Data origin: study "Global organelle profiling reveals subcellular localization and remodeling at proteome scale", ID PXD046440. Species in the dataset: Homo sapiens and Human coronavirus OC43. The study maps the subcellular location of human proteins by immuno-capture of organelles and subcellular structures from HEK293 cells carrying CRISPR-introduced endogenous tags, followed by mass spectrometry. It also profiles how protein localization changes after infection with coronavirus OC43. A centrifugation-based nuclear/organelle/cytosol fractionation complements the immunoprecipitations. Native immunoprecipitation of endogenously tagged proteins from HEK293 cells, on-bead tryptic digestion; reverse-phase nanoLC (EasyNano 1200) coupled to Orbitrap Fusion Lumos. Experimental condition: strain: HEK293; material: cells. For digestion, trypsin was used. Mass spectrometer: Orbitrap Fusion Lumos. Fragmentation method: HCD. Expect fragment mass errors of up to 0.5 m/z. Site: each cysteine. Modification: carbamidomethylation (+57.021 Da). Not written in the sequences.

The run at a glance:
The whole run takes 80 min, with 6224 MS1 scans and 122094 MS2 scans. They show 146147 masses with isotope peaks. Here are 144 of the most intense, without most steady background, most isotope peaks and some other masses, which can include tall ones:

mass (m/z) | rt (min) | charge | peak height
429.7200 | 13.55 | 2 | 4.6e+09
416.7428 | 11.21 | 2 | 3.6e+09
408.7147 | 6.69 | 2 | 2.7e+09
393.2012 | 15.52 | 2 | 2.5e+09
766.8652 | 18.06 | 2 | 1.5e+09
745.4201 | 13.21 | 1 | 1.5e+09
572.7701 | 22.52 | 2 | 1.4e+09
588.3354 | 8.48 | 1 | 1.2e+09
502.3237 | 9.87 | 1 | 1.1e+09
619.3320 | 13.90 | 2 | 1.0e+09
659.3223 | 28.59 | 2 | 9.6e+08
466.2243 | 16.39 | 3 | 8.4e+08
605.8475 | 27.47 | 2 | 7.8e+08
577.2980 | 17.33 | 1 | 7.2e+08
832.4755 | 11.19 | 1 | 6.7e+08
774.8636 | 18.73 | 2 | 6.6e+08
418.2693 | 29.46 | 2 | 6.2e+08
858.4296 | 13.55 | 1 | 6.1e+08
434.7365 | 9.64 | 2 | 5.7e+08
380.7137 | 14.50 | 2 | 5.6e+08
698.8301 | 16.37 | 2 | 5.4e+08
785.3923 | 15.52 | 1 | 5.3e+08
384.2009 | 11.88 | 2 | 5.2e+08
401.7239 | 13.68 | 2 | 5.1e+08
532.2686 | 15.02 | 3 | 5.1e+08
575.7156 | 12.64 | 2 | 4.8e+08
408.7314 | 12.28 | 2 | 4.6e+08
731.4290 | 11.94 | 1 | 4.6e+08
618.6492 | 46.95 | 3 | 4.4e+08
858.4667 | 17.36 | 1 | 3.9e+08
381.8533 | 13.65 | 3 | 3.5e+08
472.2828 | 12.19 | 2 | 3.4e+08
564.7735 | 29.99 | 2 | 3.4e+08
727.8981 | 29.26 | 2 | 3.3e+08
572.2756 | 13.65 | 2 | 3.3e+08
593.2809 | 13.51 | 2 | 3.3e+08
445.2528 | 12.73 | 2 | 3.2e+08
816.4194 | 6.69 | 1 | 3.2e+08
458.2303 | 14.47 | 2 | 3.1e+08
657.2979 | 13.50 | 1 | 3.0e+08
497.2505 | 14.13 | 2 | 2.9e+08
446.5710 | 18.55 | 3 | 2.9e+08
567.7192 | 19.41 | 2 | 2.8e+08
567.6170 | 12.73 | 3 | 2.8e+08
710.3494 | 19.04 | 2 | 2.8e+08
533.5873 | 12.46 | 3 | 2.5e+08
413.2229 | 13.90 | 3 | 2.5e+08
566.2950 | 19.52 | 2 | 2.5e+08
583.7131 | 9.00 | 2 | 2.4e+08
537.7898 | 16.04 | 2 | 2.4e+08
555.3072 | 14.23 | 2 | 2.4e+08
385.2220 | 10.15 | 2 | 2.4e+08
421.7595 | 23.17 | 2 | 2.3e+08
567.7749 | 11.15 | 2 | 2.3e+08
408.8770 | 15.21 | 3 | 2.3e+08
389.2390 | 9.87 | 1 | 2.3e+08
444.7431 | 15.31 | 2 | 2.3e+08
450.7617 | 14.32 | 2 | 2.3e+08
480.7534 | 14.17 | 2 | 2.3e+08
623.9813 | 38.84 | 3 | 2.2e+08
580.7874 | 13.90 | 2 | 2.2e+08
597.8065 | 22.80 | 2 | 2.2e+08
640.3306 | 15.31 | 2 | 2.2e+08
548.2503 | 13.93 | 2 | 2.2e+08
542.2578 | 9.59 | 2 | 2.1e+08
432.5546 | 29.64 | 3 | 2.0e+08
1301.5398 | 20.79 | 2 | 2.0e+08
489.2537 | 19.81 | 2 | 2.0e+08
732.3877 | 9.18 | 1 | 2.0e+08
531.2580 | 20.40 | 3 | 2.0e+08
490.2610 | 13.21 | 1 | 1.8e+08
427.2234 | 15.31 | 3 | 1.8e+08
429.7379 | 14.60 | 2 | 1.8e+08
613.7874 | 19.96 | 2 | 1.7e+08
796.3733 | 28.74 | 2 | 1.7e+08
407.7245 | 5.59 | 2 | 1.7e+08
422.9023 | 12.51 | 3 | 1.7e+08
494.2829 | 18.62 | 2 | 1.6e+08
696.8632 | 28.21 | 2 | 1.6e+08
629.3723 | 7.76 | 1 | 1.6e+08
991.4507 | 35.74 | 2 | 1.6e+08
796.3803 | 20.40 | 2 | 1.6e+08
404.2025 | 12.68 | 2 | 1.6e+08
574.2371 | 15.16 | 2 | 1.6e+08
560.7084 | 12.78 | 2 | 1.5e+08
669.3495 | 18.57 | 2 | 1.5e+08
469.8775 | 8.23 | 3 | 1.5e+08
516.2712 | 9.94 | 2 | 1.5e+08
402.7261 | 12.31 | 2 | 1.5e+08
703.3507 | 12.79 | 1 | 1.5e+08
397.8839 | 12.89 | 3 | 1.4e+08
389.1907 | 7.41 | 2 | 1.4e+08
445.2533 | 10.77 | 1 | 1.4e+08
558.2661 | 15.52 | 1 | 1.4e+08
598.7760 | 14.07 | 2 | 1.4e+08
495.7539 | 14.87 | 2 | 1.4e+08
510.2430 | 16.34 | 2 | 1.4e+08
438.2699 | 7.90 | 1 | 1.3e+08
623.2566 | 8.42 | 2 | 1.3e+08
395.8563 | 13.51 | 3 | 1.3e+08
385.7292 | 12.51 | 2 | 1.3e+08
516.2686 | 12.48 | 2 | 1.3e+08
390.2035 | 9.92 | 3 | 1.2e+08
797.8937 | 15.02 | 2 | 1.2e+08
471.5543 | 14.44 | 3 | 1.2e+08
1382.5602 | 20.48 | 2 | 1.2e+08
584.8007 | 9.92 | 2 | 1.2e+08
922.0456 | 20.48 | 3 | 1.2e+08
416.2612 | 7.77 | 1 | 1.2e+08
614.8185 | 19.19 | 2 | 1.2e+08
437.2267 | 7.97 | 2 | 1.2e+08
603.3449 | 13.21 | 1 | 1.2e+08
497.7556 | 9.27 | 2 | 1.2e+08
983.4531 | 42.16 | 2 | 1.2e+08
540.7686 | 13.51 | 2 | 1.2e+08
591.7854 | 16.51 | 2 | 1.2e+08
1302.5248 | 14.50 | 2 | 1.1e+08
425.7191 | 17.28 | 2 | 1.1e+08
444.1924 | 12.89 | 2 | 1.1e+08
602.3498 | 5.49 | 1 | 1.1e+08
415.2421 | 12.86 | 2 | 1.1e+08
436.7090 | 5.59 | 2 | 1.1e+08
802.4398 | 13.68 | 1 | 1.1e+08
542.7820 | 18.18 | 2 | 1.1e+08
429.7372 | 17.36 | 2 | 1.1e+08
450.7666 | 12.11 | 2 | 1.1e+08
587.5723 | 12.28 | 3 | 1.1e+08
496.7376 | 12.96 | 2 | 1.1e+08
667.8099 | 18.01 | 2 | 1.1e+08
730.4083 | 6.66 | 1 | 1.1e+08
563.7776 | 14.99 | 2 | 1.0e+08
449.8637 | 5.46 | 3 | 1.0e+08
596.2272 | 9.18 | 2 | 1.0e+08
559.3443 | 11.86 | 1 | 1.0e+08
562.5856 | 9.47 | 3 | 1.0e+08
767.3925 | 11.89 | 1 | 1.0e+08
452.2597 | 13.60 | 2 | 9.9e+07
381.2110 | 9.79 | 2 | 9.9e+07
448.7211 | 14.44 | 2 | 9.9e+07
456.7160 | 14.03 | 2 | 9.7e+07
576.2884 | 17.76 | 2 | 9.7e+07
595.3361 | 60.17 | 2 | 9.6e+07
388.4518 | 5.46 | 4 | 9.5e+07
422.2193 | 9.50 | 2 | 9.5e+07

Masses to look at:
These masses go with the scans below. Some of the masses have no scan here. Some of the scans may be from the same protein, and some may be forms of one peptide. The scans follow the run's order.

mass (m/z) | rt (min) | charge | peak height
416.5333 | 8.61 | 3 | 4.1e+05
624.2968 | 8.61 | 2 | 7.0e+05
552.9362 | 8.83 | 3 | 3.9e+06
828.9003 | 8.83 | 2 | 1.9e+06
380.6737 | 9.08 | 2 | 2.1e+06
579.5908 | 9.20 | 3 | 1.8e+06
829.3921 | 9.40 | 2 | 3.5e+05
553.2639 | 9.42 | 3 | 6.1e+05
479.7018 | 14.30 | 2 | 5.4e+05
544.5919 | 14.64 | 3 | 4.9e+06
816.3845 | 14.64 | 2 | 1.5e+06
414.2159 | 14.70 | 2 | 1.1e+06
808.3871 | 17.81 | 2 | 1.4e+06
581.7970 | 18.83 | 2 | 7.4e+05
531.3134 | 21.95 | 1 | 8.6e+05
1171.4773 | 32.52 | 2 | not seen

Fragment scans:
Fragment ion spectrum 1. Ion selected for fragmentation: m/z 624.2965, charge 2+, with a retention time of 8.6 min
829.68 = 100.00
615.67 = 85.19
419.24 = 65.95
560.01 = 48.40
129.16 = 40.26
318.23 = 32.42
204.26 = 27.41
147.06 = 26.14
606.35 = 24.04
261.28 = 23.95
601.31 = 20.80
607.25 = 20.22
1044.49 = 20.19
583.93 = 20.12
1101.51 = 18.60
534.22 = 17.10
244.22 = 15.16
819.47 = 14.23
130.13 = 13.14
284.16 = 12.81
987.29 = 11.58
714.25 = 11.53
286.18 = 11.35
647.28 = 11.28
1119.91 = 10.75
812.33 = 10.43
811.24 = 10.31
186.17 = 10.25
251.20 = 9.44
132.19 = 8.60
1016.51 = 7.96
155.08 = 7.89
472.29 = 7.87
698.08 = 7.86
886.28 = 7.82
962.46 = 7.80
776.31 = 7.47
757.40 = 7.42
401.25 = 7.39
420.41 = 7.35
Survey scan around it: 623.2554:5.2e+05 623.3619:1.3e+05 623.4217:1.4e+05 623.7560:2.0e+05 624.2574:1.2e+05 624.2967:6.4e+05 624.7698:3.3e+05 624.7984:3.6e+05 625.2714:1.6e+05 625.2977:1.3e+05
Identified fragments:
129.16 → y1-H2O
147.06 → y1
186.17 → y2-H2O
204.26 → y2
244.22 → y3-NH3
261.28 → y3
286.18 → b2
318.23 → y4
401.25 → y5-H2O
419.24 → y5
420.41 → y5 isotope
472.29 → b4
534.22 → y6
560.01 → y11++
601.31 → b5
615.67 → precursor-H2O++
647.28 → y7
714.25 → b6
776.31 → y8
811.24 → b7-H2O
812.33 → b7-NH3
829.68 → b7
962.46 → y10
987.29 → b9
1016.51 → a10
1044.49 → b10
1101.51 → b11
Leading candidate: ERGEEIDTGGGK, confident, 99%
Protein: Regulator of nonsense transcripts 3A (UPF3A, Q9H1J1)

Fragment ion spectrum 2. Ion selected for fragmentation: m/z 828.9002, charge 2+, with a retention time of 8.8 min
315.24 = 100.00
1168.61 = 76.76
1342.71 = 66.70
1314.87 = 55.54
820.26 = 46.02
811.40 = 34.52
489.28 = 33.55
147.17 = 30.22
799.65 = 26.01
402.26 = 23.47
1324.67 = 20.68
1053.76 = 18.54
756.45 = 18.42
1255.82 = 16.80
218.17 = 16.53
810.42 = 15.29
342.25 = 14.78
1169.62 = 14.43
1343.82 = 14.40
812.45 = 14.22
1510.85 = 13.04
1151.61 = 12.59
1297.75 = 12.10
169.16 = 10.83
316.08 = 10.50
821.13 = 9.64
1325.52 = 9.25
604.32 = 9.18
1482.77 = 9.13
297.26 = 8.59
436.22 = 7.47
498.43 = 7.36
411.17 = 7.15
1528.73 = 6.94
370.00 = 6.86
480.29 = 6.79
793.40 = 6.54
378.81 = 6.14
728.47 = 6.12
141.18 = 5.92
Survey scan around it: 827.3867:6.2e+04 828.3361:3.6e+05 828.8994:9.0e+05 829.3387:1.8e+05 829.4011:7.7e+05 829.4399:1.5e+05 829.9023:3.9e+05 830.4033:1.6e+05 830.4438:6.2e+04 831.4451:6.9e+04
Identified fragments:
147.17 → y1
218.17 → y2
297.26 → y3-H2O
315.24 → y3
342.25 → a3
402.26 → y4
489.28 → y5
604.32 → y6
728.47 → a7
756.45 → b7
810.42 → b8-NH3
820.26 → precursor-H2O++
1053.76 → b10
1151.61 → b11-NH3
1168.61 → b11
1169.62 → b11 isotope
1255.82 → b12
1324.67 → b13-H2O
1325.52 → b13-H2O isotope
1342.71 → b13
1343.82 → b13 isotope
1482.77 → y15-H2O or a15
1510.85 → b15
Leading candidate: RVNNGNTAPEDSSPAK, confident, 99%
Protein: Poly [ADP-ribose] polymerase 2 (PARP2, Q9UGN5)

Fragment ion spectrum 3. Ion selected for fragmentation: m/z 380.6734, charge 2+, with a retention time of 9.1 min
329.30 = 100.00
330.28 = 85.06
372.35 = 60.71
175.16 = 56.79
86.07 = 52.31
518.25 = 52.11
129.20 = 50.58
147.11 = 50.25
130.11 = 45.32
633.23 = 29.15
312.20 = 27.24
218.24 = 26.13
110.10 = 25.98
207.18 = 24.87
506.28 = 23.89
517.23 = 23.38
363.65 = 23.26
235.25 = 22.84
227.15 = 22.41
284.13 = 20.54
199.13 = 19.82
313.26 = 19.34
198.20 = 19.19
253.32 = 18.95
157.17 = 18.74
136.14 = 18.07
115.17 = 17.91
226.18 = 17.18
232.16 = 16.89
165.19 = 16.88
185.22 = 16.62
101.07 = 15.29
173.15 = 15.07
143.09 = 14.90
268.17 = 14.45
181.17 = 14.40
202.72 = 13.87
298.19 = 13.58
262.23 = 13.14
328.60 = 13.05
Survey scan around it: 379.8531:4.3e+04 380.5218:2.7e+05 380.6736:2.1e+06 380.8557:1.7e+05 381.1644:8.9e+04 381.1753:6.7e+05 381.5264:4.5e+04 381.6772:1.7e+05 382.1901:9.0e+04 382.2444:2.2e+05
Identified fragments:
101.07 → a1
157.17 → y1-H2O
175.16 → y1
226.18 → b2-H2O
227.15 → b2-NH3
232.16 → y2
284.13 → b3-NH3
312.20 → y3-NH3
329.30 → y3
517.23 → y5
Leading candidate: QDGMPGR, confident, 98%
Protein: Poly [ADP-ribose] polymerase 2 (PARP2, Q9UGN5)

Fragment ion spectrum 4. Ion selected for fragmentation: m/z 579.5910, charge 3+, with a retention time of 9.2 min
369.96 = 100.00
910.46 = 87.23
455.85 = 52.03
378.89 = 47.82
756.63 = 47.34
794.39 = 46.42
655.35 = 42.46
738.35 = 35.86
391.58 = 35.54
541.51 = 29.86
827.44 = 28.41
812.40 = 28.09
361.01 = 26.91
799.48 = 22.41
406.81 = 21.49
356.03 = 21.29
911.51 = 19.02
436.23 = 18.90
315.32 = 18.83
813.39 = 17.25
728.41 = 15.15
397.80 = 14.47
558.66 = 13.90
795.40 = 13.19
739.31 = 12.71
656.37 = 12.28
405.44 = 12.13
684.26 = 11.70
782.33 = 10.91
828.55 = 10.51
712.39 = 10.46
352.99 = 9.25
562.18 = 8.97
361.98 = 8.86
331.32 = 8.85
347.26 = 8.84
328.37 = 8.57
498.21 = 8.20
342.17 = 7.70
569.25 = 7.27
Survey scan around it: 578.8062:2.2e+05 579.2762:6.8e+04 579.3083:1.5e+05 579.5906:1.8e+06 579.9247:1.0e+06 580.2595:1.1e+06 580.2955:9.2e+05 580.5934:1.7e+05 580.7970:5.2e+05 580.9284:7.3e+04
Relative to scan 2, the neutral mass is about 79.97 Da heavier. Recurring here: scan 2's b7 and y3. Shifted by that mass: that scan's y5 to 569.25, y6 to 684.26.
Identified fragments:
315.32 → y3
328.37 → b6++
342.17 → a3
378.89 → b7++
405.44 → b8-H2O++
406.81 → y8-H3PO4++
455.85 → y8++
541.51 → b5
569.25 → y5
655.35 → b6
656.37 → b6 isotope
684.26 → y6
738.35 → b7-H2O
739.31 → b7-H2O isotope
756.63 → b7
812.40 → y8-H3PO4
827.44 → b8
828.55 → b8 isotope
910.46 → y8
911.51 → y8 isotope
Leading candidate: RVNNGNTAPEDSS[Phospho]PAK, likely, 80%; alternatively RVNNGNTAPEDS[Phospho]SPAK, unlikely, 20%
The peaks do not settle the modification site.
Protein: Poly [ADP-ribose] polymerase 2 (PARP2, Q9UGN5)

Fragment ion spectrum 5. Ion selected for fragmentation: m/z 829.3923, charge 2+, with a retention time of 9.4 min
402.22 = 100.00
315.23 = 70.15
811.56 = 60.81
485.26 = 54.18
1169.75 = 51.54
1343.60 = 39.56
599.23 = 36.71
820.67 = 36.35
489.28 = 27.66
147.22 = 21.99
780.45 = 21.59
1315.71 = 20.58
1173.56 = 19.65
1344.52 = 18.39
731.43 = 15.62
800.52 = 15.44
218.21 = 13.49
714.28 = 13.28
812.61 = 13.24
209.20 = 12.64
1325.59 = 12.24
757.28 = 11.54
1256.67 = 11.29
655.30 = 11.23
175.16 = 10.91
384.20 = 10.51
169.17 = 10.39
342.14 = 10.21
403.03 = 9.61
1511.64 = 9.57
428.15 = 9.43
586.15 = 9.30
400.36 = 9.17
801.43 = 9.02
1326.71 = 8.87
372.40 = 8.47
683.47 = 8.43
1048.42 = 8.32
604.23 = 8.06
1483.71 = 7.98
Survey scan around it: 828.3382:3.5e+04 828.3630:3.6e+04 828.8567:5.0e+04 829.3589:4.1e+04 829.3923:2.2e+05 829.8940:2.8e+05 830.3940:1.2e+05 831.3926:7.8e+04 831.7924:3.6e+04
Compared with scan 2, the neutral mass is about 0.98 Da heavier. Shared peaks include scan 2's y1, y2, y3, y4, y5 and y6.
Identified fragments:
147.22 → y1
218.21 → y2
315.23 → y3
342.14 → a3
384.20 → y4-H2O
402.22 → y4
403.03 → y4 isotope
485.26 → b4
489.28 → y5
604.23 → y6
757.28 → b7
820.67 → precursor-H2O++
1173.56 → y12
1256.67 → b12
1325.59 → b13-H2O
1326.71 → b13-H2O isotope
1343.60 → b13
1344.52 → b13 isotope
1511.64 → b15
Leading candidate: RVNN[Deamidated]GNTAPEDSSPAK, probable, 95%
Protein: Poly [ADP-ribose] polymerase 2 (PARP2, Q9UGN5)

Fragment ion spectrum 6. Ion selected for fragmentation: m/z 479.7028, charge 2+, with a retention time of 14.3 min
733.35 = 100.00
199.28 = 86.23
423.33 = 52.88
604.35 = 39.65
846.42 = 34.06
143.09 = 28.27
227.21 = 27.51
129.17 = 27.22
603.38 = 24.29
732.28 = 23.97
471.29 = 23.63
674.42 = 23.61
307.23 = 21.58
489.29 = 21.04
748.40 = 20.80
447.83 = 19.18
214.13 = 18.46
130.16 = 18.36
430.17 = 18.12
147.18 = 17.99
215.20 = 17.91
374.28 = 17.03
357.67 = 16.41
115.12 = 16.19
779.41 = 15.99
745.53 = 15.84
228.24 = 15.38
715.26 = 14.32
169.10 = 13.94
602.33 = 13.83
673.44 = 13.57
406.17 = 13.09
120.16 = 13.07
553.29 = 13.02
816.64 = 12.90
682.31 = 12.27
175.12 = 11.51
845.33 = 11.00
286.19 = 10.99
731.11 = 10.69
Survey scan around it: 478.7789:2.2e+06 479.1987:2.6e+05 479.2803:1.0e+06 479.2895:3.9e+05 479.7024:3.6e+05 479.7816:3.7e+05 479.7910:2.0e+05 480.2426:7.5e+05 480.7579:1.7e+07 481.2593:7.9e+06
Identified fragments:
129.17 → y1-H2O
147.18 → y1
307.23 → y2
406.17 → b3 or y3
553.29 → y4 or b4
682.31 → y5
Leading candidate: M[Oxidation]EEFVCK, probable, 90%
Protein: Adiponectin receptor protein 2 (ADIPOR2, Q86V24)

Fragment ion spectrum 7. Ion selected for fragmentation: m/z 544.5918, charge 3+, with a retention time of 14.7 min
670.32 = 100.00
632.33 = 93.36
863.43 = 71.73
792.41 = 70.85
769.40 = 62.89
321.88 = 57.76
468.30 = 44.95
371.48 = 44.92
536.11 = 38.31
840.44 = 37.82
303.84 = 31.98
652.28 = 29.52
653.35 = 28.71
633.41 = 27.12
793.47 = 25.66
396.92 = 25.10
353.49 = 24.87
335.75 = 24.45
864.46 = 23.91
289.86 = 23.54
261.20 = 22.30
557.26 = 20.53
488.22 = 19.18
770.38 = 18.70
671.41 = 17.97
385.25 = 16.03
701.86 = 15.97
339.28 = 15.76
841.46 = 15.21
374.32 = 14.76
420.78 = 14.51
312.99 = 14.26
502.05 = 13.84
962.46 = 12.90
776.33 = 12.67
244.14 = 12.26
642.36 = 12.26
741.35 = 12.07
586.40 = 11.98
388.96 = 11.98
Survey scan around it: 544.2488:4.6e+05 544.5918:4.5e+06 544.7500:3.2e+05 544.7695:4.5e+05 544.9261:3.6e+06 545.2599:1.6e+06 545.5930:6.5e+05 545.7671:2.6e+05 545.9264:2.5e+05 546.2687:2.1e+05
Identified fragments:
244.14 → y2-NH3
261.20 → y2
335.75 → b6++
374.32 → y3
385.25 → b7++
396.92 → y7++
420.78 → b8++
488.22 → y4
557.26 → b5
632.33 → y6
633.41 → y6 isotope
642.36 → a6
652.28 → b6-H2O
670.32 → b6
671.41 → b6 isotope
769.40 → b7
770.38 → b7 isotope
792.41 → y7
793.47 → y7 isotope
840.44 → b8
841.46 → b8 isotope
863.43 → y8
864.46 → y8 isotope
962.46 → y9
Leading candidate: M[Oxidation]GQHSLVACSGNLNK, confident, 99%
Protein: Poly [ADP-ribose] polymerase 2 (PARP2, Q9UGN5)

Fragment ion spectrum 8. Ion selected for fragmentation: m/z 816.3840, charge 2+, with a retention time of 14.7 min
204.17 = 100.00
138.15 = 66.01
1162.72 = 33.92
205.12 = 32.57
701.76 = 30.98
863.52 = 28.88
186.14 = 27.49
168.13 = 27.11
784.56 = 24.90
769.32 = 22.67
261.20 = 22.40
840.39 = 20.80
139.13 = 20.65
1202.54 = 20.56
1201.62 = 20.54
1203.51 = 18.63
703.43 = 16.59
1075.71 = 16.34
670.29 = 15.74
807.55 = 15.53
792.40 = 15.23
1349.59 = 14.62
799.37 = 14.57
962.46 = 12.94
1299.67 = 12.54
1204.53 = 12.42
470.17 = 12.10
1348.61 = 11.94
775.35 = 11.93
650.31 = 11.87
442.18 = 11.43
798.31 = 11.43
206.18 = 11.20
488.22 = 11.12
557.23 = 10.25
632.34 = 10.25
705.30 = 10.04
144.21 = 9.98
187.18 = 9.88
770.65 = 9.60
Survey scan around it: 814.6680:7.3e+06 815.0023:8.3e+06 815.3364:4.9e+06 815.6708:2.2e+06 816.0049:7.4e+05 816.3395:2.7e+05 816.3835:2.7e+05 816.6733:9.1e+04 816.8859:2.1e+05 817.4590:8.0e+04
Same neutral mass as scan 7, at another charge and at about the same time. Recurring here: scan 7's b7, b8, y2, y4, y6, y7, y8 and y9.
Identified fragments:
261.20 → y2
442.18 → a4
470.17 → b4
488.22 → y4
557.23 → b5
632.34 → y6
650.31 → y12++
670.29 → b6
769.32 → b7
775.35 → y7-NH3
792.40 → y7
807.55 → precursor-H2O++
840.39 → b8
863.52 → y8
962.46 → y9
1075.71 → y10
1162.72 → y11
1299.67 → y12
Leading candidate: M[Oxidation]GQHSLVACSGNLNK, confident, 99%
Protein: Poly [ADP-ribose] polymerase 2 (PARP2, Q9UGN5)

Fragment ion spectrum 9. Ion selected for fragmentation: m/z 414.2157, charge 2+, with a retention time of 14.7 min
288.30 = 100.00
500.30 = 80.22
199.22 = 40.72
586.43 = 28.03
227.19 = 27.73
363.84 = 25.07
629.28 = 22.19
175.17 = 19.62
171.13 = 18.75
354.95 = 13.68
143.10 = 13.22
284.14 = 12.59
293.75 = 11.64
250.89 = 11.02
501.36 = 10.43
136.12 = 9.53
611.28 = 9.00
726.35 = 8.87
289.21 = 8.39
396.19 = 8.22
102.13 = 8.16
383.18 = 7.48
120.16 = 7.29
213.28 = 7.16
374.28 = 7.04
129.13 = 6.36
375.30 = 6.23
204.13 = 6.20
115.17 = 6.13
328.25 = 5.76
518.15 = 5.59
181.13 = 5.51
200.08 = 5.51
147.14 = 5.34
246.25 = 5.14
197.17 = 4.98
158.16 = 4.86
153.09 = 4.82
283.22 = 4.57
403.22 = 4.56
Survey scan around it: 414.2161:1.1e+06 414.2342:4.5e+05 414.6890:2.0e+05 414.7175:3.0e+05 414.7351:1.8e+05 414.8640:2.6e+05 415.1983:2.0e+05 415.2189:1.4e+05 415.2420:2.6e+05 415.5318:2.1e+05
Identified fragments:
158.16 → y1-NH3
171.13 → a2
175.17 → y1
181.13 → b2-H2O
199.22 → b2
250.89 → y4++
288.30 → y2
328.25 → b3
354.95 → y6-H2O++
363.84 → y6++
403.22 → y3
500.30 → y4
501.36 → y4 isotope
611.28 → y5-H2O
629.28 → y5
726.35 → y6
Leading candidate: TPEPDIR, confident, 99%
Protein: Adiponectin receptor protein 2 (ADIPOR2, Q86V24)

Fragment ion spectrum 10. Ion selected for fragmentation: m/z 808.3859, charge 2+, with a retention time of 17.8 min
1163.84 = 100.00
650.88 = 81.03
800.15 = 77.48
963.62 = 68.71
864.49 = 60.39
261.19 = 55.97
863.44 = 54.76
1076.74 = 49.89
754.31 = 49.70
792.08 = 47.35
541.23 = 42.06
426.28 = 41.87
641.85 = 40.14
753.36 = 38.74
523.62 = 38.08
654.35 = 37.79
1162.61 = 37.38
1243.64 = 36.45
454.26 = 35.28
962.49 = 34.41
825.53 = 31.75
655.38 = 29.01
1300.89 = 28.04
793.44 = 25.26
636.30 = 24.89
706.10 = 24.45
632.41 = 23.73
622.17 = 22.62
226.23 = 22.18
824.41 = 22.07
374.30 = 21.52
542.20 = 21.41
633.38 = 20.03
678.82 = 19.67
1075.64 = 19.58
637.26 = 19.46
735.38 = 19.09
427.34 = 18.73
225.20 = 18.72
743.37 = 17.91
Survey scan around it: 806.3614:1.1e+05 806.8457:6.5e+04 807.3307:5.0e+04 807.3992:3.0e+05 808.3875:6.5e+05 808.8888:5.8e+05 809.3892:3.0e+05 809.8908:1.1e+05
Against scan 8, the neutral mass is about 16.00 Da lighter. The peaks in common include scan 8's y2, y6, y8, y9, y10 and y11. Shifted by that mass: that scan's b4 to 454.26, b5 to 541.23, b6 to 654.35, b7 to 753.36, b8 to 824.41.
Identified fragments:
261.19 → y2
374.30 → y3
454.26 → b4
541.23 → b5
632.41 → y6
636.30 → b6-H2O
654.35 → b6
735.38 → b7-H2O
753.36 → b7
824.41 → b8
863.44 → y8
962.49 → y9
1075.64 → y10
1162.61 → y11
Leading candidate: MGQHSLVACSGNLNK, confident, 99%
Protein: Poly [ADP-ribose] polymerase 2 (PARP2, Q9UGN5)

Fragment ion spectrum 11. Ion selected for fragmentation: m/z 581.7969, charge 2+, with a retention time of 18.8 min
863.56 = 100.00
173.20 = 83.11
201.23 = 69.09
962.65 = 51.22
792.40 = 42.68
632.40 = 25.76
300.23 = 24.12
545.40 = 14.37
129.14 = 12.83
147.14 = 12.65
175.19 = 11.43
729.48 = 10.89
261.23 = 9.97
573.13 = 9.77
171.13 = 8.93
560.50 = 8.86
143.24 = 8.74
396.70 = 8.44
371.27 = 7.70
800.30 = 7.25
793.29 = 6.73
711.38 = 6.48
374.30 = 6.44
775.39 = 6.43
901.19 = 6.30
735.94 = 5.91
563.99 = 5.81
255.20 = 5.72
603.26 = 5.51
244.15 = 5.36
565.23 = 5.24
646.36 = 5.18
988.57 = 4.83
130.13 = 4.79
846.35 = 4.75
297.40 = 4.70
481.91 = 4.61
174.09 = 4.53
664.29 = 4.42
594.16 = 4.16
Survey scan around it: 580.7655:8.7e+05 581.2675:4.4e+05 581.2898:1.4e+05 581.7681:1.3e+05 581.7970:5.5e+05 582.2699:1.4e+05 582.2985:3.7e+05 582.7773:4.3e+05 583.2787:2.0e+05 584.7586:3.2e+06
Relative to scan 10, this peptide measures about 453.18 Da lighter. Shared peaks include that scan's y2, y3, y6, y8 and y9. Shifted by that mass: that scan's b6 to 201.23 (b2 here), b7 to 300.23 (b3 here), b8 to 371.27 (b4 here).
Identified fragments:
129.14 → y1-H2O
147.14 → y1
173.20 → a2
201.23 → b2
244.15 → y2-NH3
261.23 → y2
300.23 → b3
371.27 → b4
374.30 → y3
396.70 → y7++
481.91 → y9++
545.40 → y5
573.13 → precursor-H2O++
632.40 → y6
775.39 → y7-NH3
792.40 → y7
793.29 → y7 isotope
846.35 → y8-NH3
863.56 → y8
962.65 → y9
988.57 → a10
Leading candidate: SLVACSGNLNK, confident, 99%
Protein: Poly [ADP-ribose] polymerase 2 (PARP2, Q9UGN5)

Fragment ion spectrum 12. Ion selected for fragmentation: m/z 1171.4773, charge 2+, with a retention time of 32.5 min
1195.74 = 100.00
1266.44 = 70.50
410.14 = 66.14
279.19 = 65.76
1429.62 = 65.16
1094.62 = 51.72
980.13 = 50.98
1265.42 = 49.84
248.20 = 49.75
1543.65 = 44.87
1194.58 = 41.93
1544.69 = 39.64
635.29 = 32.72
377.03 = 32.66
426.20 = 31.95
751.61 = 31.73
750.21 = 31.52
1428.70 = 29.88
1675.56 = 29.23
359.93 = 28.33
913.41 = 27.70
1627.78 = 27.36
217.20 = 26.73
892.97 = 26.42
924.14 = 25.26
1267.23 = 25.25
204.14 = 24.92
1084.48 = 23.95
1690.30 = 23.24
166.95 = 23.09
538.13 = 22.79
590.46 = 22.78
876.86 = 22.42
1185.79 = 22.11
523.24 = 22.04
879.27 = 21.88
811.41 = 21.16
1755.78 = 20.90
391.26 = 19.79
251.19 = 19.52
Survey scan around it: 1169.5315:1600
Identified fragments:
248.20 → y2
251.19 → a2
279.19 → b2
377.03 → y3
410.14 → b3
523.24 → b4
635.29 → y5
750.21 → y6
913.41 → b7
1194.58 → y10
1265.42 → y11
1428.70 → y12
1543.65 → y13
1544.69 → y13 isotope
Leading candidate: YDMLQM[Oxidation]DYATNTQDEEETK at M+1, probable, 90%; alternatively YDM[Oxidation]LQMDYATNTQ[Deamidated]DEEETK, unlikely, 10%
Protein: Poly [ADP-ribose] polymerase 2 (PARP2, Q9UGN5)

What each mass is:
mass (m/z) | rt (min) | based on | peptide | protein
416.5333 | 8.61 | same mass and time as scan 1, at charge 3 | ERGEEIDTGGGK | UPF3A
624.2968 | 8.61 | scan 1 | ERGEEIDTGGGK | UPF3A
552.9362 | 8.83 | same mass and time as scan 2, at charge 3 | RVNNGNTAPEDSSPAK | PARP2
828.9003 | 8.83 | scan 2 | RVNNGNTAPEDSSPAK | PARP2
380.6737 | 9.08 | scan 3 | QDGMPGR | PARP2
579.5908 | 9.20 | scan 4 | RVNNGNTAPEDSS[Phospho]PAK (site uncertain) | PARP2
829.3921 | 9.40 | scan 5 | RVNN[Deamidated]GNTAPEDSSPAK | PARP2
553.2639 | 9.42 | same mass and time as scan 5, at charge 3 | RVNN[Deamidated]GNTAPEDSSPAK | PARP2
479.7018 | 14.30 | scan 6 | M[Oxidation]EEFVCK | ADIPOR2
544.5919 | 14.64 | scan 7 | M[Oxidation]GQHSLVACSGNLNK | PARP2
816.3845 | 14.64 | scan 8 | M[Oxidation]GQHSLVACSGNLNK | PARP2
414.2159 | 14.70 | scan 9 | TPEPDIR | ADIPOR2
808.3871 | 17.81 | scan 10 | MGQHSLVACSGNLNK | PARP2
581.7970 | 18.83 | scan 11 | SLVACSGNLNK | PARP2
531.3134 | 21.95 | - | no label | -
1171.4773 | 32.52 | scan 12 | YDMLQM[Oxidation]DYATNTQDEEETK at M+1 (modification uncertain) | PARP2

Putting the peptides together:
- Scans 2, 3, 4, 5, 7, 8, 10, 11 and 12: 5 peptides of Poly [ADP-ribose] polymerase 2 (PARP2, Q9UGN5). These scans cover residues 22-37, 66-72, 157-171 and 201-219 of its 583 residues.
- Scans 6 and 9: 2 peptides of Adiponectin receptor protein 2 (ADIPOR2, Q86V24). These scans cover residues 14-20 and 91-97 of its 386 residues.